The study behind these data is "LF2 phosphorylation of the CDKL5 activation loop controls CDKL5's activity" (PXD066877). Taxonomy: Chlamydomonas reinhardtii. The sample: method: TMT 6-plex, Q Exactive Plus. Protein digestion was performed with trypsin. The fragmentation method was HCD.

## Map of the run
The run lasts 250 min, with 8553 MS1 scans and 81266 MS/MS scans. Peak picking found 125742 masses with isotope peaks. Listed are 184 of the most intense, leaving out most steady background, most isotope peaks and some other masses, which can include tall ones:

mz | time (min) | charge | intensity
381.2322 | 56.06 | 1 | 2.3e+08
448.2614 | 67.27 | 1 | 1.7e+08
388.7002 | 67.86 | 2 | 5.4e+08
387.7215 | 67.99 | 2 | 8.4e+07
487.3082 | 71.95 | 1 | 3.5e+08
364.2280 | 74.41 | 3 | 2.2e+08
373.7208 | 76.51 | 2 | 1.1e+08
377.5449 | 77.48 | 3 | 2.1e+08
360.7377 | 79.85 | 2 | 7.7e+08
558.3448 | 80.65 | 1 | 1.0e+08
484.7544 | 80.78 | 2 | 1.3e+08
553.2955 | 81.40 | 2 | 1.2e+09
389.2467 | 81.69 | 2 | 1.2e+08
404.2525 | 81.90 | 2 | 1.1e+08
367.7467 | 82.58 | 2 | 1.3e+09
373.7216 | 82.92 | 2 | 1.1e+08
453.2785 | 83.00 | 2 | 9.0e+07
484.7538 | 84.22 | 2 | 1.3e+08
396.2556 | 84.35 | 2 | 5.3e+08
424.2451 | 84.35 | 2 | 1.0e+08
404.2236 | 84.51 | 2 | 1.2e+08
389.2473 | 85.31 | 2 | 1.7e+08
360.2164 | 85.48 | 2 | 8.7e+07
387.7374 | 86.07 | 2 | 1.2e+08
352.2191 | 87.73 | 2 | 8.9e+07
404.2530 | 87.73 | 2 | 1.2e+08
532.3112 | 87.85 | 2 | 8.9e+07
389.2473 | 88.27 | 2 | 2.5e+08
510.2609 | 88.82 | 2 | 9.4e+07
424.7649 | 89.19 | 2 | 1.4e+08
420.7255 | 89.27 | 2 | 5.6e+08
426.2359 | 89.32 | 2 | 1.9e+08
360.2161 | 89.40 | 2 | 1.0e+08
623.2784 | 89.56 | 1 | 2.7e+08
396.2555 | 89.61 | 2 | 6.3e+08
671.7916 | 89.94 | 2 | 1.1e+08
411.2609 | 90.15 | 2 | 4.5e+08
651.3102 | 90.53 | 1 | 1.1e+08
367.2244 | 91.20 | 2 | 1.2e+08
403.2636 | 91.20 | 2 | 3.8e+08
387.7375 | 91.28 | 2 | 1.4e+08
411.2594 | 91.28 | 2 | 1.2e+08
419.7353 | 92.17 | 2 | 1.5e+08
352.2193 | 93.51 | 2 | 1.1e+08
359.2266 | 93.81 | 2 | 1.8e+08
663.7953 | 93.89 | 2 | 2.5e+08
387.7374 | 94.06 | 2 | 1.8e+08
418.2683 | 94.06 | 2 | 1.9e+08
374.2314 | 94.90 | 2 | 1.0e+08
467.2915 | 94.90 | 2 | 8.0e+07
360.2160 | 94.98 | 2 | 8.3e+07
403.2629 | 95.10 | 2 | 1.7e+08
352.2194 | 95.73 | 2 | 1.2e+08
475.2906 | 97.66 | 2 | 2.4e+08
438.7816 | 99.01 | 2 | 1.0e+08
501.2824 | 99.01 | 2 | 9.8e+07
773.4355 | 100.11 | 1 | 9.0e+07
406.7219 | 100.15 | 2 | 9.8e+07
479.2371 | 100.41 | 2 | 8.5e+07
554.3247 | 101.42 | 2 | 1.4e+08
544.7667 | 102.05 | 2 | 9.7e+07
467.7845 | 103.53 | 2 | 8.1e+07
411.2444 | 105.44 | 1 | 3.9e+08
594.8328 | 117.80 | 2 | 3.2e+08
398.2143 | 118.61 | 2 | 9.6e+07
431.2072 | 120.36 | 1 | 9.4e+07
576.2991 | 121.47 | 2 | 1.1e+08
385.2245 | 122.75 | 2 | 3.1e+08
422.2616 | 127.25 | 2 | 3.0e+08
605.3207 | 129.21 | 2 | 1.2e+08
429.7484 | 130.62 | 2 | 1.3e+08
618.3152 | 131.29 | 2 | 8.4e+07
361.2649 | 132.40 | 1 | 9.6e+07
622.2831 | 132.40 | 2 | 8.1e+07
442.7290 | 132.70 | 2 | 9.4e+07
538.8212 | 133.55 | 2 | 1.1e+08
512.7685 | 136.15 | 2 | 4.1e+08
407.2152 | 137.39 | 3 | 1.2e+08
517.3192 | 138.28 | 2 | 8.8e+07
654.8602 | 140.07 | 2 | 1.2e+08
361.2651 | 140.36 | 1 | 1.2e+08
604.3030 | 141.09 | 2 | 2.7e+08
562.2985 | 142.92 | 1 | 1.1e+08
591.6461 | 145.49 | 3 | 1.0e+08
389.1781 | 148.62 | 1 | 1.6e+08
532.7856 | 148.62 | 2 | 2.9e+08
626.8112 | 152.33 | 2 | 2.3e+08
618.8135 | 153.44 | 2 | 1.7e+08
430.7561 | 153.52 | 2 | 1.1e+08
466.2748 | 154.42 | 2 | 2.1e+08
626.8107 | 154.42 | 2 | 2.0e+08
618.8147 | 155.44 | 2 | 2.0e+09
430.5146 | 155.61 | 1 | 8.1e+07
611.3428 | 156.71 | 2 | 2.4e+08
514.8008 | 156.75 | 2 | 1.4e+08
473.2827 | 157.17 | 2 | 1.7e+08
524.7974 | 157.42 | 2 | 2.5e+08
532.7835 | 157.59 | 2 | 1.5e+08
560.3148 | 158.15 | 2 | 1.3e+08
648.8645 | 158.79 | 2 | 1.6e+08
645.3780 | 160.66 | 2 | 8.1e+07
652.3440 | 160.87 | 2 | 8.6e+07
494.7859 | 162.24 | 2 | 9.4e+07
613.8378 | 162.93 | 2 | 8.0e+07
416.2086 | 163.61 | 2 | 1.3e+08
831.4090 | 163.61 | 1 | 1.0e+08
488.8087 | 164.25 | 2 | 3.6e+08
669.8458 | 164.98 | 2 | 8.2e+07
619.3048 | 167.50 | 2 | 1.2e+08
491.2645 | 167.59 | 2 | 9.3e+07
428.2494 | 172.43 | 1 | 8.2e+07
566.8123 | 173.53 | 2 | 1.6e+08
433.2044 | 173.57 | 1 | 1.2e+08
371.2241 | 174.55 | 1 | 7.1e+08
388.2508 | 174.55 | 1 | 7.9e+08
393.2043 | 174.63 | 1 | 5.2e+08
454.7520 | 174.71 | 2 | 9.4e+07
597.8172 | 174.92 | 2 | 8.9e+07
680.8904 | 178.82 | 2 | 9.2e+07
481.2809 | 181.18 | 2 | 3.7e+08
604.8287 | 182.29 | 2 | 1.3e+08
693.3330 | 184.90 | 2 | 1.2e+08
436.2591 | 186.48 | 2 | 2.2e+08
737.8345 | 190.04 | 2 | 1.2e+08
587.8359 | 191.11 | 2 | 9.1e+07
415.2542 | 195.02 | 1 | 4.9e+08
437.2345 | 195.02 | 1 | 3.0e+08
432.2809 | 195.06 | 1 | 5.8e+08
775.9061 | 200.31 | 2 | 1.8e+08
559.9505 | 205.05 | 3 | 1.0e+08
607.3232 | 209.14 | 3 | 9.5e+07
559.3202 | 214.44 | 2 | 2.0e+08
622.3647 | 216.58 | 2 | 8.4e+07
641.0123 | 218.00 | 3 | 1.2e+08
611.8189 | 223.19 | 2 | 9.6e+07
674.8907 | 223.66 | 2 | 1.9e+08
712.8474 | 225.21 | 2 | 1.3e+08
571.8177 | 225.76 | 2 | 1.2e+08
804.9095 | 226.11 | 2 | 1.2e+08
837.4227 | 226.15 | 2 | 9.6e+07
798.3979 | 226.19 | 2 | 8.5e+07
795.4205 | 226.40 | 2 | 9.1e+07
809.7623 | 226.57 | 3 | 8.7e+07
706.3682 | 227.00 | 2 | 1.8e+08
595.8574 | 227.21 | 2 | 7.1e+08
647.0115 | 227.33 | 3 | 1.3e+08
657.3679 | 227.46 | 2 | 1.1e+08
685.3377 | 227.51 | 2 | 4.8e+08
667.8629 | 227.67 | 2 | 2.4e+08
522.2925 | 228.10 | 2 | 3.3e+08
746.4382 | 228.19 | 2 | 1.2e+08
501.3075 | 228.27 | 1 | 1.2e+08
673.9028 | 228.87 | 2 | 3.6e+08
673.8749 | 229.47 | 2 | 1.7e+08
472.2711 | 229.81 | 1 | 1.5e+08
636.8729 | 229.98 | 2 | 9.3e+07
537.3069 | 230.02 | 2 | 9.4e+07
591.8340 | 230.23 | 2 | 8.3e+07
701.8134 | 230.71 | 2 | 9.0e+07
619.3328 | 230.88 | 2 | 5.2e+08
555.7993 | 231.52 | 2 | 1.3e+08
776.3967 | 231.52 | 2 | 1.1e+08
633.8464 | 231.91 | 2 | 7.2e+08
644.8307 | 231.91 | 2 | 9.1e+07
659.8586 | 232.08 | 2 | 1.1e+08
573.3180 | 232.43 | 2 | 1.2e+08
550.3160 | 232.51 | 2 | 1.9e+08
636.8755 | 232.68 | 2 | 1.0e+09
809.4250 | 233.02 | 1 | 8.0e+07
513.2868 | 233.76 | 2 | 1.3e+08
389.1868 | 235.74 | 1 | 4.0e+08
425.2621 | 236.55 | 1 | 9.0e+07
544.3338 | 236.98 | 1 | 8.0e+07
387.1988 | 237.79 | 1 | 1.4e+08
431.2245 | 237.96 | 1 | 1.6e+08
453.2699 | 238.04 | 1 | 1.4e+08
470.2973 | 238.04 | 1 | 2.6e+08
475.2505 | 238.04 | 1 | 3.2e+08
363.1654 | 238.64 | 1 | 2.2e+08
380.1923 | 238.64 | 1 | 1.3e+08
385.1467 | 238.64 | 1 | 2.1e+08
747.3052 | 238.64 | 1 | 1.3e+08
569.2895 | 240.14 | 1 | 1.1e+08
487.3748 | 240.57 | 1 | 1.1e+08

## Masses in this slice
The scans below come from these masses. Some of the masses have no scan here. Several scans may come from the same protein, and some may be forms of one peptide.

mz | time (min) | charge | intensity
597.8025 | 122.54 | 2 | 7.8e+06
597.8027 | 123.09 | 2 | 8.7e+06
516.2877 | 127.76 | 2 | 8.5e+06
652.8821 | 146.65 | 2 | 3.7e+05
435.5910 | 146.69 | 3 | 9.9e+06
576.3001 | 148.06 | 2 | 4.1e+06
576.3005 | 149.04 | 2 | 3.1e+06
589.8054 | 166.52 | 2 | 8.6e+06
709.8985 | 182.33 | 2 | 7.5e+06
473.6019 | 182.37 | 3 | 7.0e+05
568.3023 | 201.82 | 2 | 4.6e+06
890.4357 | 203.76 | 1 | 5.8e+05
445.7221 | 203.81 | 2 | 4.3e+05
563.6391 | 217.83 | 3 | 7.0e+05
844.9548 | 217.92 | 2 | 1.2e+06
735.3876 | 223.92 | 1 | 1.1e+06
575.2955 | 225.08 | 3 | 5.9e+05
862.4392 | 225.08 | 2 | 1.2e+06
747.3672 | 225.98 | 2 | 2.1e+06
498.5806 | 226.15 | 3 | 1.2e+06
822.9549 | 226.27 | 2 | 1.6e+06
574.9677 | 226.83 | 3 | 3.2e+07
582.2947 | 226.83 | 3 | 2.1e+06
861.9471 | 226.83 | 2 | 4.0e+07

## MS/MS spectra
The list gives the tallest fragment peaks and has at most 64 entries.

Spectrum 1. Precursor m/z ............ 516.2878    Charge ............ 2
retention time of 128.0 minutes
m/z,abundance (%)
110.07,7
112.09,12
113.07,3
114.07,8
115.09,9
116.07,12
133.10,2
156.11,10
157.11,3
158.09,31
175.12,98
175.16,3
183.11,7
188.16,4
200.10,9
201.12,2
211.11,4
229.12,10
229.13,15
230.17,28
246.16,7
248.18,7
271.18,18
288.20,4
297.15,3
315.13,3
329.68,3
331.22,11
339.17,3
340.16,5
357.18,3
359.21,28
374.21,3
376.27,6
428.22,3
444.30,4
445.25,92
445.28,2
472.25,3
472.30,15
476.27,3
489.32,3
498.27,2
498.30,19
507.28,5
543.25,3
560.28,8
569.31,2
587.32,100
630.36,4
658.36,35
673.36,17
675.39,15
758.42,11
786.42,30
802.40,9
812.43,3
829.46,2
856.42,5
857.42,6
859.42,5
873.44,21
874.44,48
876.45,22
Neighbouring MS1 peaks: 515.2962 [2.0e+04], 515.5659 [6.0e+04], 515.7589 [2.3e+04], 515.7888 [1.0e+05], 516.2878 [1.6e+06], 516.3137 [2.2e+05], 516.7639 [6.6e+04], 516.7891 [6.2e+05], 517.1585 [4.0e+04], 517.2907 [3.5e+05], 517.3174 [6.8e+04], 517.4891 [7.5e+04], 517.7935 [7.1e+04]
Marked peaks:
Imm-R-NH3	112.09
y1-H2O	157.11
y1-NH3	158.09
y1	175.12
AQ internal	200.10
LD-CO internal	201.12
LD internal	229.12
y2-NH3	229.13
intact tag	230.17
y2	246.16
DAQ internal	315.13
a1	331.22
y3-NH3	357.18
b1	359.21
y3	374.21
y4-NH3	428.22
a2	444.30
y4	445.25
b2	472.30
precursor-H2O^2	507.28
y5-NH3	543.25
y5	560.28
b3-H2O	569.31
b3	587.32
a4	630.36
b4	658.36
y6	673.36
a5	758.42
b5	786.42
Plausible peptides: {"(tmt)-ELDAQAR": "near certain"}

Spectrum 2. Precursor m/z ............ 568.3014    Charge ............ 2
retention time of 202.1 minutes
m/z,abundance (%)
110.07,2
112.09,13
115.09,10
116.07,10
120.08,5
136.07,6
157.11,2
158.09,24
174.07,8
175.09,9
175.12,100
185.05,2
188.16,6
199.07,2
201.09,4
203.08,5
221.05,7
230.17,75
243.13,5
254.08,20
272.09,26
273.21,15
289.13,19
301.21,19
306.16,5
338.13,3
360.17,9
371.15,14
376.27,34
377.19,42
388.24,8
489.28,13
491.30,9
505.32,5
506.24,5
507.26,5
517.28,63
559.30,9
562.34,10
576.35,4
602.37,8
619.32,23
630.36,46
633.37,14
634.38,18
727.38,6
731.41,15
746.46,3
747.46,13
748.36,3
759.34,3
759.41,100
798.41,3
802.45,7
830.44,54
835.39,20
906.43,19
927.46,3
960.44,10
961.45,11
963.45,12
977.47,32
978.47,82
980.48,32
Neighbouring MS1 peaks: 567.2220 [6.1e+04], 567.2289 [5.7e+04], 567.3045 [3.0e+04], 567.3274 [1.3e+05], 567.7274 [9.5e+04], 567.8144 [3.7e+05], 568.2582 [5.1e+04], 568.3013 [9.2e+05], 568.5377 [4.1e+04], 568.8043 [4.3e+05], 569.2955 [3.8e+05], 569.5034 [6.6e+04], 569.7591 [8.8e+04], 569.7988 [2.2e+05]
Marked peaks:
Imm-R-NH3	112.09
y1-H2O	157.11
y1-NH3	158.09
AM-CO internal	175.09
y1	175.12
EA internal	201.09
AM internal	203.08
intact tag	230.17
EL internal	243.13
a1	273.21
y2-NH3	289.13
b1	301.21
y2	306.16
y3-NH3	360.17
y3	377.19
b2	388.24
a3	489.28
y4	506.24
b3	517.28
precursor-H2O^2	559.30
a4	602.37
y5	619.32
b4	630.36
a5	731.41
y6	748.36
b5	759.41
a6	802.45
b6	830.44
y7	835.39
Plausible peptides: {"(tmt)-ASELEAMR": "near certain"}

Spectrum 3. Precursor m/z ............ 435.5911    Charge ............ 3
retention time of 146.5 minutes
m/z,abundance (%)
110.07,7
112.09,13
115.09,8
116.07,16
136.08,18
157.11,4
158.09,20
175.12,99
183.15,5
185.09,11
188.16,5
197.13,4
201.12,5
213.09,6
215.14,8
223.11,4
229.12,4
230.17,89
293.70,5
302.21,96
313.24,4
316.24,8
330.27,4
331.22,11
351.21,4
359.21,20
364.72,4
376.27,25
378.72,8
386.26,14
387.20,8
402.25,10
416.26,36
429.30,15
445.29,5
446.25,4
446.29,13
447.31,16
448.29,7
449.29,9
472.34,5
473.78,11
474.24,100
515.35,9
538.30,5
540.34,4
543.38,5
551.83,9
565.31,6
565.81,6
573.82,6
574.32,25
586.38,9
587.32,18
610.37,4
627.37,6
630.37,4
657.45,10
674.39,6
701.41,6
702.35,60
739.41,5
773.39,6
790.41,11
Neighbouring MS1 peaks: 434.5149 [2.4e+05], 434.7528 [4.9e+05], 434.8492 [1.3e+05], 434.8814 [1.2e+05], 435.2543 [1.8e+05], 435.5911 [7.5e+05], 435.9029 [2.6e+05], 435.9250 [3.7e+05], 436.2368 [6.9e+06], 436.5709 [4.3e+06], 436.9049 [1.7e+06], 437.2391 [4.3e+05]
Marked peaks:
Imm-R-NH3	112.09
y1-H2O	157.11
y1-NH3	158.09
y1	175.12
DL-CO internal	201.12
DL internal	229.12
intact tag	230.17
y3-NH3^2	293.70
y3^2	302.21
a1	331.22
y4-NH3^2	351.21
b1	359.21
y5^2	416.26
AK(tmt) internal	429.30
y6^2	473.78
b2	474.24
y2-NH3	515.35
y3-NH3	586.38
b3	587.32
y4-NH3	701.41
b4	702.35
b5	773.39
Plausible peptides: {"(tmt)-EDLDAK(tmt)R": "near certain"}

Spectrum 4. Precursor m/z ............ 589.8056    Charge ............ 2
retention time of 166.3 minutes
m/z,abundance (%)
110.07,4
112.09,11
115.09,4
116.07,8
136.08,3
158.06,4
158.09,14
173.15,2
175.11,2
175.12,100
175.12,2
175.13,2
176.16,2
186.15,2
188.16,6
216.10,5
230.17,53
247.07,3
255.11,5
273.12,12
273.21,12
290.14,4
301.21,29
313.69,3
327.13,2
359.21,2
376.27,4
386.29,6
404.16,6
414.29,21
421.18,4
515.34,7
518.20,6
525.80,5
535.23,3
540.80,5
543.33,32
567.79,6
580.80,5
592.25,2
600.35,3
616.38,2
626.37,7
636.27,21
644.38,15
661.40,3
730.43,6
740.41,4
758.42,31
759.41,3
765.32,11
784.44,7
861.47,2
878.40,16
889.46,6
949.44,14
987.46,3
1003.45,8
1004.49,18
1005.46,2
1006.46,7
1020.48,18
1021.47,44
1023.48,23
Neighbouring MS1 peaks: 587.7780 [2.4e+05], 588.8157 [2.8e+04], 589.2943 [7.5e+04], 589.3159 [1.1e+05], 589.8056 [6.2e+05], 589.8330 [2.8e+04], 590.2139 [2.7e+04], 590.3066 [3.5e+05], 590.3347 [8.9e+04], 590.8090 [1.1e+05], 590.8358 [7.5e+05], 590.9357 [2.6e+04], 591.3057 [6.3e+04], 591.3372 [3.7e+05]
Marked peaks:
Imm-R-NH3	112.09
y1-NH3	158.09
y1	175.12
TN internal	216.10
intact tag	230.17
MD internal	247.07
y2-NH3	273.12
a1	273.21
y2	290.14
b1	301.21
a2	386.29
y3-NH3	404.16
b2	414.29
y3	421.18
a3	515.34
y4-NH3	518.20
y4	535.23
b3	543.33
precursor-H2O^2	580.80
a4	616.38
b4-H2O	626.37
y5	636.27
b4	644.38
a5	730.43
b5-H2O	740.41
b5	758.42
y6	765.32
a6	861.47
y7	878.40
b6	889.46
b7-NH3	987.46
b7	1004.49
Plausible peptides: {"(tmt)-ALETNMDR": "near certain"}

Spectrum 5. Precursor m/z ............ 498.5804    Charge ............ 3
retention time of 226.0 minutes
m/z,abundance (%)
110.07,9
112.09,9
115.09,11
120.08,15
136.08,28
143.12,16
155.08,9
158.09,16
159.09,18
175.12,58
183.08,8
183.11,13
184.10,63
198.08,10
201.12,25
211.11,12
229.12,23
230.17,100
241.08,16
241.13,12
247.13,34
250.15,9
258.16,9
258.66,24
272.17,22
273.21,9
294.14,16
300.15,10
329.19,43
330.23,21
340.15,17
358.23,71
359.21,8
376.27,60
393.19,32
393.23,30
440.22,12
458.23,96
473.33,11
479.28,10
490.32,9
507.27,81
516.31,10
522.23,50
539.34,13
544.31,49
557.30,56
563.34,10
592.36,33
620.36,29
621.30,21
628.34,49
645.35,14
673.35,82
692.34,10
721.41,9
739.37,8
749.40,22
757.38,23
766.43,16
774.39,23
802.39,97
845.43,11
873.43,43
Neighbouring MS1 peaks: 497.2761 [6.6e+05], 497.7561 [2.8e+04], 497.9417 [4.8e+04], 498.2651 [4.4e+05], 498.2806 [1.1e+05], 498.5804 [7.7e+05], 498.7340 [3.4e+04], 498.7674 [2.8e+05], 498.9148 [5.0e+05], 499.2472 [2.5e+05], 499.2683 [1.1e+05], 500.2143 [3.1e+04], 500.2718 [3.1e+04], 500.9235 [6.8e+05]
Marked peaks:
Imm-R-NH3	112.09
y1-NH3	158.09
Imm-W	159.09
y1	175.12
intact tag	230.17
y2-CH4SO	258.16
EAV internal	300.15
y3-CH4SO	329.19
a1	330.23
b1	358.23
y3	393.19
y4-CH4SO	458.23
a2	516.31
y4	522.23
b2	544.31
y5-CH4SO	557.30
y5	621.30
y6-CH4SO	628.34
a3	645.35
b3	673.35
y6	692.34
y7-CH4SO	757.38
a4	774.39
b4	802.39
a5	845.43
b5	873.43
Plausible peptides: {"(tmt)-QWEEAVEAM(ox)R": "near certain"}

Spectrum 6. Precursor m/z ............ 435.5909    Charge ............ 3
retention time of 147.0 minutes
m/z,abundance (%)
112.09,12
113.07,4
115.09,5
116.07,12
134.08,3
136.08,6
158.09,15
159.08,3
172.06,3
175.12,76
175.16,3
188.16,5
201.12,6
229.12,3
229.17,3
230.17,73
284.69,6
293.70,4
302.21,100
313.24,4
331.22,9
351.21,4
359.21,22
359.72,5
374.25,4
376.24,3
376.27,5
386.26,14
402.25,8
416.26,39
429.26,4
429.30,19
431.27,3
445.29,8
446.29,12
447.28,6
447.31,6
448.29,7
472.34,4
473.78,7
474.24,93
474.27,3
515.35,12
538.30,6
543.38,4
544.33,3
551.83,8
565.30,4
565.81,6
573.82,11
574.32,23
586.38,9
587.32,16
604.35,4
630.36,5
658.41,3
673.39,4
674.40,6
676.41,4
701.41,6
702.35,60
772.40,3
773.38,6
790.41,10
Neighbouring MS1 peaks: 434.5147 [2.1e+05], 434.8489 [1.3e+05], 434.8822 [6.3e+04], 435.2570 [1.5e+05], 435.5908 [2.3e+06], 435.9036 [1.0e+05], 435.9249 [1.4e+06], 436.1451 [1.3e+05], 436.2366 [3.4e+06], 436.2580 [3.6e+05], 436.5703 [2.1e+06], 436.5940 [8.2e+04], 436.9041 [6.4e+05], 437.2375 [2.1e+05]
The same precursor as scan 3. The peaks in common include that scan's b2, b3, b4, b5, y1, y3^2, y5^2 and y6^2.
Marked peaks:
Imm-R-NH3	112.09
y1-NH3	158.09
y1	175.12
DL-CO internal	201.12
DL internal	229.12
intact tag	230.17
y3-NH3^2	293.70
y3^2	302.21
a1	331.22
y4-NH3^2	351.21
b1	359.21
y4^2	359.72
y5^2	416.26
AK(tmt) internal	429.30
y6^2	473.78
b2	474.24
y2-NH3	515.35
DAK(tmt) internal	544.33
y3-NH3	586.38
b3	587.32
y4-NH3	701.41
b4	702.35
b5	773.38
Plausible peptides: {"(tmt)-EDLDAK(tmt)R": "near certain"}

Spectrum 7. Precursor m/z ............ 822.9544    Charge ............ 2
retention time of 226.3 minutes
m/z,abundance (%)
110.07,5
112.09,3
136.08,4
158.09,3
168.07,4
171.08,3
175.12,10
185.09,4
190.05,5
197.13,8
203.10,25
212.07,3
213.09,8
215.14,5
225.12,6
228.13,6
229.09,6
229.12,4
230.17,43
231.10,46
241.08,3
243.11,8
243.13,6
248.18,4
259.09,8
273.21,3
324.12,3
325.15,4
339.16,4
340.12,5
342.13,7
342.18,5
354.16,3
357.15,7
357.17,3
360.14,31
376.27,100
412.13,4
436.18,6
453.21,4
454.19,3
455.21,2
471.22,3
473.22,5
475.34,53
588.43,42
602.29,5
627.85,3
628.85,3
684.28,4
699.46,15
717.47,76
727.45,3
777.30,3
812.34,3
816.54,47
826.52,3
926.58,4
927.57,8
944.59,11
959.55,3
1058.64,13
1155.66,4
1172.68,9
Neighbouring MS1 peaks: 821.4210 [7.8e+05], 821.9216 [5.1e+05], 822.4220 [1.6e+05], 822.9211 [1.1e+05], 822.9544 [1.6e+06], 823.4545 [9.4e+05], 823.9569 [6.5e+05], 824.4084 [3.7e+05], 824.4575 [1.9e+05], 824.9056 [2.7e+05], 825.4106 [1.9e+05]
Marked peaks:
a2	203.10
b2-H2O	213.09
EL-CO internal	215.14
EL-H2O internal	225.12
LN internal	228.13
NN internal	229.09
VE internal	229.12
intact tag	230.17
b2	231.10
EE-H2O internal	241.08
NQ internal	243.11
EL internal	243.13
EE internal	259.09
ELN-H2O internal	339.16
b3-H2O	342.13
LNN internal	342.18
NNQ internal	357.15
ELN internal	357.17
b3	360.14
y1	376.27
b4-H2O	455.21
ELNN internal	471.22
b4	473.22
y2	475.34
y3	588.43
b6-NH3	684.28
y4-H2O	699.46
y4	717.47
b7-NH3	812.34
y5	816.54
y6-H2O	926.58
y6-NH3	927.57
y6	944.59
y7	1058.64
y8-NH3	1155.66
y8	1172.68
Plausible peptides: {"TEELNNQVELVK(tmt)": "near certain"}

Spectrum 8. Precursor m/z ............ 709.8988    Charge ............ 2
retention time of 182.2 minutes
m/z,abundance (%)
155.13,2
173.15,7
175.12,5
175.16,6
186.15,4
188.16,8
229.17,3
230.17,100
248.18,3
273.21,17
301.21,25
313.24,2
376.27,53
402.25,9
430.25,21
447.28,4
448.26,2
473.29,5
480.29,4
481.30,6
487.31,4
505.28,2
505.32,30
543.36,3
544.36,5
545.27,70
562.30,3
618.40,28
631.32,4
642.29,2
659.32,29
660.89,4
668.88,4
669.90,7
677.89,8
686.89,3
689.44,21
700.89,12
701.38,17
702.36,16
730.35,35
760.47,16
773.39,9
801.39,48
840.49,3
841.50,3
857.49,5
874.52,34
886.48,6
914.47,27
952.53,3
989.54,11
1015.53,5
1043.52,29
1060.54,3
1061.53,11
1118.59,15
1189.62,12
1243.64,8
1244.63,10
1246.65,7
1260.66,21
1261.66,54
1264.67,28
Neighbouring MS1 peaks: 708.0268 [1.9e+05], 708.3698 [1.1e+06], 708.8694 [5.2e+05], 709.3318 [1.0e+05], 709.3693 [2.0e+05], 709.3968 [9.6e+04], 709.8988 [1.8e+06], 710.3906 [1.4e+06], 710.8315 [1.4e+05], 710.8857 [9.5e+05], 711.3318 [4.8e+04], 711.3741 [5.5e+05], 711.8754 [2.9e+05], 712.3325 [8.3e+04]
Marked peaks:
intact tag	230.17
a1	273.21
b1	301.21
y1	376.27
a2	402.25
b2	430.25
y2-H2O	487.31
y2	505.32
b3	545.27
y3	618.40
a4	631.32
b4-NH3	642.29
b4	659.32
y4	689.44
precursor-H2O^2	700.89
precursor-NH3^2	701.38
a5	702.36
b5	730.35
y5	760.47
a6	773.39
b6	801.39
y6-NH3	857.49
y6	874.52
a7	886.48
b7	914.47
y7	989.54
a8	1015.53
b8	1043.52
y8	1118.59
Plausible peptides: {"(tmt)-AEDNAALEK(tmt)": "near certain"}

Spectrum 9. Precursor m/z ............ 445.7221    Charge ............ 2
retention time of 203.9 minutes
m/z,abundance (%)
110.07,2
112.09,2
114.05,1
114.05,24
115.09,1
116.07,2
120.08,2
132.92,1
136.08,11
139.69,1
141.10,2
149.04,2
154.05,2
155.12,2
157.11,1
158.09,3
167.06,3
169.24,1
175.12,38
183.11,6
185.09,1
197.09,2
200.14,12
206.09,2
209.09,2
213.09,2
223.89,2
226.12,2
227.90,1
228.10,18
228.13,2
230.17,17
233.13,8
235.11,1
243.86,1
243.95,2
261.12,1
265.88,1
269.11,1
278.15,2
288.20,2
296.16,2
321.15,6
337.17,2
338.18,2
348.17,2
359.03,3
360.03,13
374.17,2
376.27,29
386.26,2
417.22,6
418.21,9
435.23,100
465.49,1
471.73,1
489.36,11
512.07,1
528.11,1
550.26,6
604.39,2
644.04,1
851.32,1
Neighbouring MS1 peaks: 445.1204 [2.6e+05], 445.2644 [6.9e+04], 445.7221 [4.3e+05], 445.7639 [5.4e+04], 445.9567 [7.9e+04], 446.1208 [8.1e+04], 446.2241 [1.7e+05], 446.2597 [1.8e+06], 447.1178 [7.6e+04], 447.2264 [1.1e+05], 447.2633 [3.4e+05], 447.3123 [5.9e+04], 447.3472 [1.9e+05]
Marked peaks:
Imm-R-NH3	112.09
b1	114.05
Imm-Y	136.08
y1-H2O	157.11
y1-NH3	158.09
y1	175.12
DP-CO internal	185.09
NI-CO internal	200.14
DP internal	213.09
b2	228.10
NI internal	228.13
PY-CO internal	233.13
PY internal	261.12
y2-NH3	321.15
y2	338.18
y3-H2O	417.22
y3-NH3	418.21
y3	435.23
y4	550.26
Plausible peptides: {"(ac)-ANIDPYR": "very likely"}

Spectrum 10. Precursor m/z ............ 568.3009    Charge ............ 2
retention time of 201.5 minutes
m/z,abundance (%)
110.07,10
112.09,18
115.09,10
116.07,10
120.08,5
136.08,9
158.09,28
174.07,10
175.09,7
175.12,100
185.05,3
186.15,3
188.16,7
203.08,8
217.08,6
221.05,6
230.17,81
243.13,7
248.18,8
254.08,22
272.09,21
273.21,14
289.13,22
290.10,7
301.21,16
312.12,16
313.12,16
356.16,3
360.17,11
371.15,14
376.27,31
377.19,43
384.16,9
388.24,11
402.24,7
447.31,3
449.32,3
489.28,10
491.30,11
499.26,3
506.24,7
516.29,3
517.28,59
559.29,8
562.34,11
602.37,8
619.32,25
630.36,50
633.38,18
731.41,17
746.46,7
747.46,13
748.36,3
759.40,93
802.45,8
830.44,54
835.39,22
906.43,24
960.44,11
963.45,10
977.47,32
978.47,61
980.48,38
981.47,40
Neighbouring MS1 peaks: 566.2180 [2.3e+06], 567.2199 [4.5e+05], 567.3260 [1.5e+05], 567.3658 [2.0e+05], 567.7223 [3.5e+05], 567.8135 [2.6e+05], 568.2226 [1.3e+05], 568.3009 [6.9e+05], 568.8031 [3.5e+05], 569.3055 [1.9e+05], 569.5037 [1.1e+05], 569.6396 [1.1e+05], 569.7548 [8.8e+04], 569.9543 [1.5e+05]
The same precursor as scan 2. Recurring here: that scan's b5, b6, y1, y3, y4, y5, y6 and y7.
Marked peaks:
Imm-R-NH3	112.09
y1-NH3	158.09
AM-CO internal	175.09
y1	175.12
AM internal	203.08
SE internal	217.08
intact tag	230.17
EL internal	243.13
a1	273.21
y2-NH3	289.13
b1	301.21
y3-NH3	360.17
y3	377.19
b2	388.24
a3	489.28
y4	506.24
b3	517.28
precursor-H2O^2	559.29
a4	602.37
y5	619.32
b4	630.36
a5	731.41
y6	748.36
b5	759.40
a6	802.45
b6	830.44
y7	835.39
Plausible peptides: {"(tmt)-ASELEAMR": "near certain"}

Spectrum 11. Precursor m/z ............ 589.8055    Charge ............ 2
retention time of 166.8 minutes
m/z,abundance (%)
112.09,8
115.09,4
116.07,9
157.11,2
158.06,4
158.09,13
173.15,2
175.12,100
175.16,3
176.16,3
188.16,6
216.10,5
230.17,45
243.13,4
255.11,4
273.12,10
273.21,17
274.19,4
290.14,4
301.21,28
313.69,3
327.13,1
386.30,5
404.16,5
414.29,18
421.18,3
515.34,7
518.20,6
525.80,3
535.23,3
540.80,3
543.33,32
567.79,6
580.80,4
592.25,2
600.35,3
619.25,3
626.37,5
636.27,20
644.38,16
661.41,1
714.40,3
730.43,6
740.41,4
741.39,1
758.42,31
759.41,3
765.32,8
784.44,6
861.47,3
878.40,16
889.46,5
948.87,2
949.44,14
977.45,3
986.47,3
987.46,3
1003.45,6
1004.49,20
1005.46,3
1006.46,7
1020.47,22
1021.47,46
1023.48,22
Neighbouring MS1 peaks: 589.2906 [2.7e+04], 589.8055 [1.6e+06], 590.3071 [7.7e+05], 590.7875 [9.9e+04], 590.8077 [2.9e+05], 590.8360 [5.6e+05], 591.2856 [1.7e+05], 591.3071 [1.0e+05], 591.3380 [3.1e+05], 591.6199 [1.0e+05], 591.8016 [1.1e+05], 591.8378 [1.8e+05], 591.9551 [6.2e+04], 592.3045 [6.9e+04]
Same precursor as scan 4. The peaks in common include that scan's b7, y1, y2, y3, y4, y5, y6 and y7.
Marked peaks:
Imm-R-NH3	112.09
y1-H2O	157.11
y1-NH3	158.09
y1	175.12
TN internal	216.10
intact tag	230.17
LE internal	243.13
y2-NH3	273.12
a1	273.21
y2	290.14
b1	301.21
a2	386.30
y3-NH3	404.16
b2	414.29
y3	421.18
a3	515.34
y4-NH3	518.20
y4	535.23
b3	543.33
precursor-H2O^2	580.80
y5-NH3	619.25
b4-H2O	626.37
y5	636.27
b4	644.38
a5	730.43
b5-H2O	740.41
b5-NH3	741.39
b5	758.42
y6	765.32
a6	861.47
y7	878.40
b6	889.46
b7-H2O	986.47
b7-NH3	987.46
b7	1004.49
Plausible peptides: {"(tmt)-ALETNMDR": "near certain"}

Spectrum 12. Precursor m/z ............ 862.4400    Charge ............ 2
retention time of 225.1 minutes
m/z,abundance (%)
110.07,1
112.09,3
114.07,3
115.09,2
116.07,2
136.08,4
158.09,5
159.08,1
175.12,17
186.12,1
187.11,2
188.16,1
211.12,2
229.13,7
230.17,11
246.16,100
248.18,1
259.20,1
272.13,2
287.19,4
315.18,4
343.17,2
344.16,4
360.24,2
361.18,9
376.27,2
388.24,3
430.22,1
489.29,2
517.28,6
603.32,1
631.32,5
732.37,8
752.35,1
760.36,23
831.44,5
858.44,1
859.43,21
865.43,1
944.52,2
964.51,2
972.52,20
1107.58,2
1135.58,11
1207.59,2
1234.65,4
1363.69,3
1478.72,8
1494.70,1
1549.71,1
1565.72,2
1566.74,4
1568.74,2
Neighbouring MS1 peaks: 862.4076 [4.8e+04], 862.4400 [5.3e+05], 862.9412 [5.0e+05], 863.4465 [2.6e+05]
Marked peaks:
Imm-R-NH3	112.09
Imm-Y	136.08
y1-NH3	158.09
y1	175.12
y2-NH3	229.13
intact tag	230.17
y2	246.16
a1	259.20
b1	287.19
y3-H2O	343.17
y3-NH3	344.16
a2	360.24
y3	361.18
b2	388.24
a3	489.29
b3	517.28
a4	603.32
b4	631.32
a5	732.37
y6	752.35
b5	760.36
a6	831.44
b6	859.43
y7	865.43
a7	944.52
y8	964.51
b7	972.52
a8	1107.58
b8	1135.58
y10	1207.59
b9	1234.65
b10	1363.69
b11	1478.72
Plausible peptides: {"(tmt)-GTENEVLYVEN(deam)AR": "near certain"}

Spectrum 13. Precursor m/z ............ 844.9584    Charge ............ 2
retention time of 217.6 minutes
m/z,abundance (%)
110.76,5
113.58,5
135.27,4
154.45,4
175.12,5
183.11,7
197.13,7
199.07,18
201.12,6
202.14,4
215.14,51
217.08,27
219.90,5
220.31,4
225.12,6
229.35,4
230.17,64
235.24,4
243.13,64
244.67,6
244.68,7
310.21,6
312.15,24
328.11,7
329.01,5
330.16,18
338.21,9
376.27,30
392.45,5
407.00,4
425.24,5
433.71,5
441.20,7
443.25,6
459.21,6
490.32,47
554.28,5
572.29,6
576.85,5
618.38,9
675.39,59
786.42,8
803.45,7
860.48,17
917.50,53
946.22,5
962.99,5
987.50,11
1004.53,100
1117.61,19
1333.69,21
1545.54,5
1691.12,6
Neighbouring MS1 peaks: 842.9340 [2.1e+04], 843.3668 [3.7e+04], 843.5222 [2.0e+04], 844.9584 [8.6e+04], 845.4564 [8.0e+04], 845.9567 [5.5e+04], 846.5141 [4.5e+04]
Marked peaks:
IS-H2O internal	183.11
SE-H2O internal	199.07
IS internal	201.12
a2	215.14
SE internal	217.08
b2-H2O	225.12
intact tag	230.17
b2	243.13
ISE-H2O internal	312.15
ISE internal	330.16
b3-H2O	338.21
y1	376.27
b4-H2O	425.24
b4	443.25
y2	490.32
b5-H2O	554.28
b5	572.29
y3	618.38
y4	675.39
y5-NH3	786.42
y5	803.45
y6	860.48
y7	917.50
y8-NH3	987.50
y8	1004.53
y9	1117.61
y11	1333.69
Plausible peptides: {"ELISEISGGQGQNK(tmt)": "near certain"}

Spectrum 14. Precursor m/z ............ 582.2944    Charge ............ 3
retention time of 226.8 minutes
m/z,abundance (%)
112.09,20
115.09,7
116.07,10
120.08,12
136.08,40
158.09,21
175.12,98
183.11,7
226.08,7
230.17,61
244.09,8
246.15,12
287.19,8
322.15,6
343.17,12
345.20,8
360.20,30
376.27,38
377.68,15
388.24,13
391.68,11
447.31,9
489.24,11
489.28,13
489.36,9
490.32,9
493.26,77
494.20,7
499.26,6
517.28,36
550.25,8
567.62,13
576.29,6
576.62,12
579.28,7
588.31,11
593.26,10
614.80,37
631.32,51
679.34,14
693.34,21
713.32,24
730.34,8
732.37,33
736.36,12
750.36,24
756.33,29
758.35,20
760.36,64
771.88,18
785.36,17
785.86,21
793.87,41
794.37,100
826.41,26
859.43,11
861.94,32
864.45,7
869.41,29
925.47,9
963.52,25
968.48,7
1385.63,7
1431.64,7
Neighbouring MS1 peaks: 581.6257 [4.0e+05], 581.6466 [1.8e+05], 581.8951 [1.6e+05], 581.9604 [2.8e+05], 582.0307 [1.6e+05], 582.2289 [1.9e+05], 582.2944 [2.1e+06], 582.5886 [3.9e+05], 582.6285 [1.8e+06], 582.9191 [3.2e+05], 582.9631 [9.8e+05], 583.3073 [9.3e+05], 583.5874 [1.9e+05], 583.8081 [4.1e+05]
Compared with scan 12, the neutral mass is about 21.00 Da heavier. Recurring here: scan 12's b1, b2, b3, b4, y1 and y2.
Marked peaks:
Imm-R-NH3	112.09
Imm-Y	136.08
y1-NH3	158.09
y1	175.12
intact tag	230.17
y2	246.15
b1	287.19
y3-NH3	343.17
y3	360.20
b2	388.24
y4	489.24
a3	489.28
b3	517.28
precursor-H2O^3	576.29
precursor-NH3^3	576.62
y5	588.31
y10^2	614.80
b4	631.32
y7	864.45
y8	963.52
Plausible peptides: {"(tmt)-GTENEVLYVENAR and a sodium ion in place of a proton (+21.982 Da), position not fixed by the fragments": "very likely"}

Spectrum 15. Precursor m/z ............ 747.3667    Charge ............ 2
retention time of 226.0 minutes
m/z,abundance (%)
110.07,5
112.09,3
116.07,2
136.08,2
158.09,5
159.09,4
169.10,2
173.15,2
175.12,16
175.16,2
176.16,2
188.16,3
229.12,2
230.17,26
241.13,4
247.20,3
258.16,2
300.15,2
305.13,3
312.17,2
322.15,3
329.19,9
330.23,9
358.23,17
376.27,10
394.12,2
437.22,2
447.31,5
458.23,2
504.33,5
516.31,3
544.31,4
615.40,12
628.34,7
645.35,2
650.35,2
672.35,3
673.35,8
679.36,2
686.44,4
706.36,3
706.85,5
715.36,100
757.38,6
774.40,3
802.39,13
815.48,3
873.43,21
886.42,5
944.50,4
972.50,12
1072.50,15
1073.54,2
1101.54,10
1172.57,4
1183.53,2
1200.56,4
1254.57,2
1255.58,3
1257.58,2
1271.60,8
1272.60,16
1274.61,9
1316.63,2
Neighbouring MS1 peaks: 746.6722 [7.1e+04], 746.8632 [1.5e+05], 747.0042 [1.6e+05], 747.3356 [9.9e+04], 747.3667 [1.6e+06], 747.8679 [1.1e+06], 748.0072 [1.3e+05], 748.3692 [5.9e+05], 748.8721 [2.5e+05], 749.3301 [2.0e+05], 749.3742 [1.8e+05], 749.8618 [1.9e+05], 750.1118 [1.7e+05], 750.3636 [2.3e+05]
Same neutral mass as scan 5, at another charge and at about the same time. Recurring here: that scan's b1, b2, b3, b4, b5 and y1.
Marked peaks:
Imm-R-NH3	112.09
y1-NH3	158.09
Imm-W	159.09
y1	175.12
intact tag	230.17
y2-CH4SO	258.16
EAV internal	300.15
y2-NH3	305.13
y2	322.15
y3-CH4SO	329.19
a1	330.23
b1	358.23
y4-CH4SO	458.23
a2	516.31
b2	544.31
y6-CH4SO	628.34
a3	645.35
b3	673.35
precursor-CH4SO^2	715.36
y7-CH4SO	757.38
a4	774.40
b4	802.39
b5	873.43
y8-CH4SO	886.42
a6	944.50
b6	972.50
y9-CH4SO	1072.50
a7	1073.54
b7	1101.54
b8	1172.57
Plausible peptides: {"(tmt)-QWEEAVEAM(ox)R": "near certain"}

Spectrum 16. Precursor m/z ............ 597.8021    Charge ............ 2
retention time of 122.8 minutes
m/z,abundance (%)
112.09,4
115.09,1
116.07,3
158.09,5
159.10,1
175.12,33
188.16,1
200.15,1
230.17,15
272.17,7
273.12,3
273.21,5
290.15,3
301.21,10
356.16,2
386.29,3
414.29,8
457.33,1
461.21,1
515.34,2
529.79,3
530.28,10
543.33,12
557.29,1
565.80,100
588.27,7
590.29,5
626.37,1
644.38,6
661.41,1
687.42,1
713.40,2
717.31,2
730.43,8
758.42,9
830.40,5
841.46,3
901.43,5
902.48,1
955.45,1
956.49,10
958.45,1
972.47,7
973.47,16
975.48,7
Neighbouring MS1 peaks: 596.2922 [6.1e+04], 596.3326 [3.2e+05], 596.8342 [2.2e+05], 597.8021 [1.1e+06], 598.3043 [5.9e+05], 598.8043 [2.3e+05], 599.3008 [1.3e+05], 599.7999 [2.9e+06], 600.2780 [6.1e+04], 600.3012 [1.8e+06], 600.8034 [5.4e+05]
Against scan 4, the neutral mass is about 15.99 Da heavier. The peaks in common include scan 4's b1, b2, b3, b4, b5, y1 and y2.
Marked peaks:
Imm-R-NH3	112.09
y1-NH3	158.09
y1	175.12
intact tag	230.17
y2-NH3	273.12
a1	273.21
y2	290.15
b1	301.21
a2	386.29
b2	414.29
a3	515.34
b3	543.33
precursor-CH4SO^2	565.80
y5-CH4SO	588.27
b4-H2O	626.37
b4	644.38
y6-CH4SO	717.31
a5	730.43
b5	758.42
y7-CH4SO	830.40
b6-CH4SO	841.46
b7-CH4SO	956.49
Plausible peptides: {"(tmt)-ALETNM(ox)DR": "near certain"}

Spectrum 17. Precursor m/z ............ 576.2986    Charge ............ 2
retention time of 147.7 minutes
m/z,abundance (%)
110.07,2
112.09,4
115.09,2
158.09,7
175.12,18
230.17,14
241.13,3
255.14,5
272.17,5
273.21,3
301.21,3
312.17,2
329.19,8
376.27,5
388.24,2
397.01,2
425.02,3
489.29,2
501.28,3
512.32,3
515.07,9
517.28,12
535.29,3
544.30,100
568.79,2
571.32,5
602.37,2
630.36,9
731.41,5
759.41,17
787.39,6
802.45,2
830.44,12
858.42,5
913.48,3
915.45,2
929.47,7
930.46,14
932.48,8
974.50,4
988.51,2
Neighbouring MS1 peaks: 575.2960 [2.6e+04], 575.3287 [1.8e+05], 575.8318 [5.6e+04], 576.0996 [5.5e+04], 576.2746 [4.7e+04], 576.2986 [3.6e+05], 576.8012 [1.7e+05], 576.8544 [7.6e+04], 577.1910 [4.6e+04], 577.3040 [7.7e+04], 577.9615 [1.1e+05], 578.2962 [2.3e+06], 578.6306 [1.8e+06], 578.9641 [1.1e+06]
Compared with scan 2, the neutral mass is about 15.99 Da heavier. Recurring here: that scan's b1, b2, b3, b4, b5, b6 and y1.
Marked peaks:
Imm-R-NH3	112.09
y1-NH3	158.09
y1	175.12
intact tag	230.17
a1	273.21
b1	301.21
y3-CH4SO	329.19
b2	388.24
a3	489.29
b3	517.28
precursor-CH4SO^2	544.30
y5-CH4SO	571.32
a4	602.37
b4	630.36
a5	731.41
b5	759.41
y7-CH4SO	787.39
a6	802.45
b6	830.44
b7-CH4SO	913.48
Plausible peptides: {"(tmt)-ASELEAM(ox)R": "near certain"}

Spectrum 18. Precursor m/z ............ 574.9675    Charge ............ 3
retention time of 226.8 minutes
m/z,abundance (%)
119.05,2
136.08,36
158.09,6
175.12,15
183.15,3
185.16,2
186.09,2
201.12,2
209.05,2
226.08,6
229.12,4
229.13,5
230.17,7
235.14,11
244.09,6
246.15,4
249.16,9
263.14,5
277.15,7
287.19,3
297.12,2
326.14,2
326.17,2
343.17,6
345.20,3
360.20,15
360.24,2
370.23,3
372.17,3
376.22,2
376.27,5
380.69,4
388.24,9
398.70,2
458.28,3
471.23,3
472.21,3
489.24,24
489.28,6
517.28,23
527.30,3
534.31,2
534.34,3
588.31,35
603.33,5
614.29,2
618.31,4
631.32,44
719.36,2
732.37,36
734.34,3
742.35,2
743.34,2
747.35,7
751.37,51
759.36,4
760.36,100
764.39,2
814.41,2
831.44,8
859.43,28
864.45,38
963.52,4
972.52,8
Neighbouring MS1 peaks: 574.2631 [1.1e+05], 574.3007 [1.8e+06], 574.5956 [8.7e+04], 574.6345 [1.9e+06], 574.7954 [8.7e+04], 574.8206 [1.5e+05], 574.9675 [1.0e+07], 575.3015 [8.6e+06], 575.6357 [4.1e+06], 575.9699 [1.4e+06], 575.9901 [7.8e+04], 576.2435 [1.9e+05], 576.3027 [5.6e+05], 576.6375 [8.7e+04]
Relative to scan 12, this peptide measures about 0.98 Da lighter. Shared peaks include scan 12's b2, b3, b4, b5, b6, b7, y1 and y2. Moved by the same mass: scan 12's y3 to 360.20, y6 to 751.37, y7 to 864.45, y8 to 963.52.
Marked peaks:
Imm-Y	136.08
y1-NH3	158.09
y1	175.12
NA internal	186.09
EV-CO internal	201.12
EN-H2O internal	226.08
EV internal	229.12
y2-NH3	229.13
intact tag	230.17
YV-CO internal	235.14
EN internal	244.09
y2	246.15
LY-CO internal	249.16
YV internal	263.14
LY internal	277.15
b1	287.19
y3-NH3	343.17
y3	360.20
a2	360.24
b2-H2O	370.23
VLY internal	376.22
b2	388.24
y4-H2O	471.23
y4-NH3	472.21
y4	489.24
a3	489.28
b3	517.28
y5	588.31
a4	603.33
b4-NH3	614.29
b4	631.32
a5	732.37
y6-NH3	734.34
b5-H2O	742.35
b5-NH3	743.34
y6	751.37
b5	760.36
a6	831.44
b6	859.43
y7	864.45
y8	963.52
b7	972.52
Plausible peptides: {"(tmt)-GTENEVLYVENAR": "near certain"}

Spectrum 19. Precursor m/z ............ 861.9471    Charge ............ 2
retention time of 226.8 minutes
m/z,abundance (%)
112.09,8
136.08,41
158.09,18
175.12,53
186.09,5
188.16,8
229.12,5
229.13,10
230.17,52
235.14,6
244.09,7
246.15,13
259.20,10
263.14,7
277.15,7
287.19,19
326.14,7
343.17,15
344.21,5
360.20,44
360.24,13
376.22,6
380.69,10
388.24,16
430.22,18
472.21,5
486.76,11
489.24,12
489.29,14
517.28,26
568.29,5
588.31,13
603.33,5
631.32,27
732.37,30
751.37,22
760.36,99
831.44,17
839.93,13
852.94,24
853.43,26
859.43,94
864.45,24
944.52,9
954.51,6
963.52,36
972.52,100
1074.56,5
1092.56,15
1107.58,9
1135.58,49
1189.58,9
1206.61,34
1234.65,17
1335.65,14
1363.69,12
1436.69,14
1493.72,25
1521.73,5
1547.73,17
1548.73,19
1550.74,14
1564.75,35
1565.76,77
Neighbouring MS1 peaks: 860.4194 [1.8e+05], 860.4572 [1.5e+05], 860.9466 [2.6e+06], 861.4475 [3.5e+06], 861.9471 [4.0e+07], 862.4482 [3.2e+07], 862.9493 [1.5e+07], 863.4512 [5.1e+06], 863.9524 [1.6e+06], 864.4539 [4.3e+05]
The same neutral mass as scan 18, in a different charge state and at about the same time. Shared peaks include that scan's y1, y2, y3, y4, y5, y6, y7 and y8.
Marked peaks:
Imm-R-NH3	112.09
Imm-Y	136.08
y1-NH3	158.09
y1	175.12
NA internal	186.09
EV internal	229.12
y2-NH3	229.13
intact tag	230.17
YV-CO internal	235.14
EN internal	244.09
y2	246.15
a1	259.20
YV internal	263.14
LY internal	277.15
b1	287.19
y3-NH3	343.17
y3	360.20
a2	360.24
VLY internal	376.22
b2	388.24
y4-NH3	472.21
y4	489.24
a3	489.29
b3	517.28
y5	588.31
a4	603.33
b4	631.32
a5	732.37
y6	751.37
b5	760.36
a6	831.44
precursor-H2O^2	852.94
precursor-NH3^2	853.43
b6	859.43
y7	864.45
a7	944.52
b7-H2O	954.51
y8	963.52
b7	972.52
y9-H2O	1074.56
y9	1092.56
a8	1107.58
b8	1135.58
y10-NH3	1189.58
y10	1206.61
b9	1234.65
y11	1335.65
b10	1363.69
y12	1436.69
Plausible peptides: {"(tmt)-GTENEVLYVENAR": "near certain"}

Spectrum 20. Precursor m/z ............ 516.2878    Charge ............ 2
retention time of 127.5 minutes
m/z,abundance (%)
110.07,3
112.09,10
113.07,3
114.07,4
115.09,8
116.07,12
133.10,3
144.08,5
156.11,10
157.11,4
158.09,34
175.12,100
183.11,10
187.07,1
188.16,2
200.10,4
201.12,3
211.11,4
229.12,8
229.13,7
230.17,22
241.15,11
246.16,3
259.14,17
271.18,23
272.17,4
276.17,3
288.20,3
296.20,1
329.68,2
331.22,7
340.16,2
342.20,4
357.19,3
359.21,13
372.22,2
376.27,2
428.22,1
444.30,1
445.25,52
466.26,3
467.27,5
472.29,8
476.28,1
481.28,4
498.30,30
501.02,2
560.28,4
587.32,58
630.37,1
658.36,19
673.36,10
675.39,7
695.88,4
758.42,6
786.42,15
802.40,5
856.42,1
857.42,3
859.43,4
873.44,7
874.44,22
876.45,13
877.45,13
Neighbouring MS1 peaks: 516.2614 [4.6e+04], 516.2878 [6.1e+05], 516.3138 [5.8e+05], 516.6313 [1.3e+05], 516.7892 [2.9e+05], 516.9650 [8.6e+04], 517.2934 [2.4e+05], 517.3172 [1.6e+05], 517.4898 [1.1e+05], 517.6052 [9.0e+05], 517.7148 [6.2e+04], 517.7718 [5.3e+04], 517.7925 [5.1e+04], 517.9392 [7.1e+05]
The same precursor as scan 1. The peaks in common include that scan's b3, b4, b5, y1, y2, y4, y5 and y6.
Marked peaks:
Imm-R-NH3	112.09
y1-H2O	157.11
y1-NH3	158.09
y1	175.12
DA internal	187.07
AQ internal	200.10
LD-CO internal	201.12
LD internal	229.12
y2-NH3	229.13
intact tag	230.17
y2	246.16
a1	331.22
y3-NH3	357.19
b1	359.21
y4-NH3	428.22
a2	444.30
y4	445.25
b2	472.29
y5	560.28
b3	587.32
a4	630.37
b4	658.36
y6	673.36
a5	758.42
b5	786.42
Plausible peptides: {"(tmt)-ELDAQAR": "near certain"}

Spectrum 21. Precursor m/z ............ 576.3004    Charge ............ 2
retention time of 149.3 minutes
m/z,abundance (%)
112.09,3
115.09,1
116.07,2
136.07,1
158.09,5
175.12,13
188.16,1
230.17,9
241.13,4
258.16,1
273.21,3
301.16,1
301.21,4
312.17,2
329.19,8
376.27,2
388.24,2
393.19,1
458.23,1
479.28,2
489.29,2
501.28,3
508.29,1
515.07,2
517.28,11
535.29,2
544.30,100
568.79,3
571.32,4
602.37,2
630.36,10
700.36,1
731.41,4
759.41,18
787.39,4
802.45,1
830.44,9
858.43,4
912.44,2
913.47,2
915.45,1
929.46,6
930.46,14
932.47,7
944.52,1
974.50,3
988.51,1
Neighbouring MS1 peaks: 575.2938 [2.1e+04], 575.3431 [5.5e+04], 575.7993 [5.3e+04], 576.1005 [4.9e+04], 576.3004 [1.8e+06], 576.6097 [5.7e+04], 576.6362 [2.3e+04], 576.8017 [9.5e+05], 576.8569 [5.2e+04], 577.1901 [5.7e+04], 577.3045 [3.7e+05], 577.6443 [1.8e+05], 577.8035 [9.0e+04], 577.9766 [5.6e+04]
The same precursor as scan 17, but 2 min later. Shared peaks include scan 17's b1, b2, b3, b4, b5, b6 and y1.
Marked peaks:
Imm-R-NH3	112.09
y1-NH3	158.09
y1	175.12
intact tag	230.17
y2-CH4SO	258.16
a1	273.21
b1	301.21
y3-CH4SO	329.19
b2	388.24
y3	393.19
y4-CH4SO	458.23
a3	489.29
b3	517.28
precursor-CH4SO^2	544.30
y5-CH4SO	571.32
a4	602.37
b4	630.36
y6-CH4SO	700.36
a5	731.41
b5	759.41
y7-CH4SO	787.39
a6	802.45
b6	830.44
Plausible peptides: {"(tmt)-ASELEAM(ox)R": "near certain"}

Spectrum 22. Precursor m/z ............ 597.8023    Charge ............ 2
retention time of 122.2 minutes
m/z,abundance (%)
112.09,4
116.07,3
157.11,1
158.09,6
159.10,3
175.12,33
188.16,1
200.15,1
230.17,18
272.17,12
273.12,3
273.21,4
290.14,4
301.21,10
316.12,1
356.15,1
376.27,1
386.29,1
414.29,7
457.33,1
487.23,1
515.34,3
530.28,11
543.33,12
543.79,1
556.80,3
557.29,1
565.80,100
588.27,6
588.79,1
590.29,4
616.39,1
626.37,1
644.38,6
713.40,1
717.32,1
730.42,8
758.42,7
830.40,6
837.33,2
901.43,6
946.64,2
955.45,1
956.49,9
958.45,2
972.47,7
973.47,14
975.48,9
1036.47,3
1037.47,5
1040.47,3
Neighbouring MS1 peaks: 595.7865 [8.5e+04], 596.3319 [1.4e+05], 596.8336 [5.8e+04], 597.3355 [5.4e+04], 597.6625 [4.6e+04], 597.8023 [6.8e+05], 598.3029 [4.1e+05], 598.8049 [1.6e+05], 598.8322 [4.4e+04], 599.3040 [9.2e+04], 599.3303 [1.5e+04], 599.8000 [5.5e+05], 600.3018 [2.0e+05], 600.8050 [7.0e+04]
The same precursor as scan 16. Recurring here: scan 16's b1, b2, b3, b4, b5, y1 and y2.
Marked peaks:
Imm-R-NH3	112.09
y1-H2O	157.11
y1-NH3	158.09
y1	175.12
intact tag	230.17
y2-NH3	273.12
a1	273.21
y2	290.14
b1	301.21
a2	386.29
b2	414.29
y4-CH4SO	487.23
a3	515.34
b3	543.33
precursor-CH4SO^2	565.80
y5-CH4SO	588.27
precursor-H2O^2	588.79
a4	616.39
b4-H2O	626.37
b4	644.38
y6-CH4SO	717.32
a5	730.42
b5	758.42
y7-CH4SO	830.40
b7-CH4SO	956.49
Plausible peptides: {"(tmt)-ALETNM(ox)DR": "near certain"}

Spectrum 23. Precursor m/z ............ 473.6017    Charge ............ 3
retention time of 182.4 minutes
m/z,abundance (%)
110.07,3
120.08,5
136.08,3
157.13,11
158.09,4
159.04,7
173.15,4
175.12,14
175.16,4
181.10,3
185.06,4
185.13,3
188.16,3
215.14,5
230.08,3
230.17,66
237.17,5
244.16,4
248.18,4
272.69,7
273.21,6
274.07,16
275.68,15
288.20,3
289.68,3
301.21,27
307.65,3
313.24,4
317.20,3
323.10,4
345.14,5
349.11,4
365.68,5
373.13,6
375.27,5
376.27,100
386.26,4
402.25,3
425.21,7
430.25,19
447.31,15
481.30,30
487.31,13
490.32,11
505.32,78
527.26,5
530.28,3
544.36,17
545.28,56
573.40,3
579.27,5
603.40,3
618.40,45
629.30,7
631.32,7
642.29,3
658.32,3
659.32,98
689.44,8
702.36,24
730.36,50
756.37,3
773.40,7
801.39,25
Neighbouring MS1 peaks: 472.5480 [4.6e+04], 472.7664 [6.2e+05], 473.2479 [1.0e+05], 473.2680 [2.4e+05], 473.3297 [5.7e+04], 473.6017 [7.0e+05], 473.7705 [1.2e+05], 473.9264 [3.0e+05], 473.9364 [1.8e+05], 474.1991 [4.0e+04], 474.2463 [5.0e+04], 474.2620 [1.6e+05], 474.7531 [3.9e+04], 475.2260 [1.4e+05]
Same neutral mass as scan 8, in a different charge state and at about the same time. The peaks in common include that scan's b3, b4, b5, b6, y1, y2, y3 and y4.
Marked peaks:
AL-CO internal	157.13
AL internal	185.13
DN internal	230.08
intact tag	230.17
y2-H2O^2	244.16
a1	273.21
b1	301.21
y1	376.27
a2	402.25
b2	430.25
y2-H2O	487.31
y2	505.32
b3-H2O	527.26
b3	545.28
y3	618.40
a4	631.32
b4-NH3	642.29
b4	659.32
y4	689.44
a5	702.36
b5	730.36
a6	773.40
b6	801.39
Plausible peptides: {"(tmt)-AEDNAALEK(tmt)": "near certain"}

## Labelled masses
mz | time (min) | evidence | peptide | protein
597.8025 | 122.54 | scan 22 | (tmt)-ALETNM(ox)DR | CCDC39
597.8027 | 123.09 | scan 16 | (tmt)-ALETNM(ox)DR | CCDC39
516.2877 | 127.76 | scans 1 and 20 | (tmt)-ELDAQAR | CCDC39
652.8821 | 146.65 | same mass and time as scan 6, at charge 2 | (tmt)-EDLDAK(tmt)R | CCDC39
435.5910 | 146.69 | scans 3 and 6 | (tmt)-EDLDAK(tmt)R | CCDC39
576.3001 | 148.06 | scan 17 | (tmt)-ASELEAM(ox)R | CCDC39
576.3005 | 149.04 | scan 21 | (tmt)-ASELEAM(ox)R | CCDC39
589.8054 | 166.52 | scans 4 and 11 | (tmt)-ALETNMDR | CCDC39
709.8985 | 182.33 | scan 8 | (tmt)-AEDNAALEK(tmt) | CCDC39
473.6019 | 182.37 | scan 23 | (tmt)-AEDNAALEK(tmt) | CCDC39
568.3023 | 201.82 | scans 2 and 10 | (tmt)-ASELEAMR | CCDC39
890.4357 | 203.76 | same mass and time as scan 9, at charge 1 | (ac)-ANIDPYR | CCDC39
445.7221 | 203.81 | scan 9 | (ac)-ANIDPYR | CCDC39
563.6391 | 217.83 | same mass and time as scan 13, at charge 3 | ELISEISGGQGQNK(tmt) | CCDC39
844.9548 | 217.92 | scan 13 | ELISEISGGQGQNK(tmt) | CCDC39
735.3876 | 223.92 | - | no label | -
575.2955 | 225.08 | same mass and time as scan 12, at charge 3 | (tmt)-GTENEVLYVEN(deam)AR | CCDC39
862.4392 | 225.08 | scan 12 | (tmt)-GTENEVLYVEN(deam)AR | CCDC39
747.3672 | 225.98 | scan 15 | (tmt)-QWEEAVEAM(ox)R | CCDC39
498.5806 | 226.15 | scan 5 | (tmt)-QWEEAVEAM(ox)R | CCDC39
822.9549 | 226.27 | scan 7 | TEELNNQVELVK(tmt) | CCDC39
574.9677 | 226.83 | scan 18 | (tmt)-GTENEVLYVENAR | CCDC39
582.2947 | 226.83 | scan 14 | (tmt)-GTENEVLYVENAR plus a sodium ion in place of a proton (+21.982 Da), site not determined | CCDC39
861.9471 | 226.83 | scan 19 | (tmt)-GTENEVLYVENAR | CCDC39

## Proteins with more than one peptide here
- Scans 1, 2, 3, 4, 5, 6, 7, 8, 9, 10, 11, 12, 13, 14, 15, 16, 17, 18, 19, 20, 21, 22 and 23: 10 peptides of Coiled-coil domain-containing protein 39 (CCDC39, A8IQE0). These scans cover residues 2-8, 31-43, 54-61, 164-172, 236-245, 271-277, 314-325, 347-353, 384-391 and 428-441 of its 894 residues.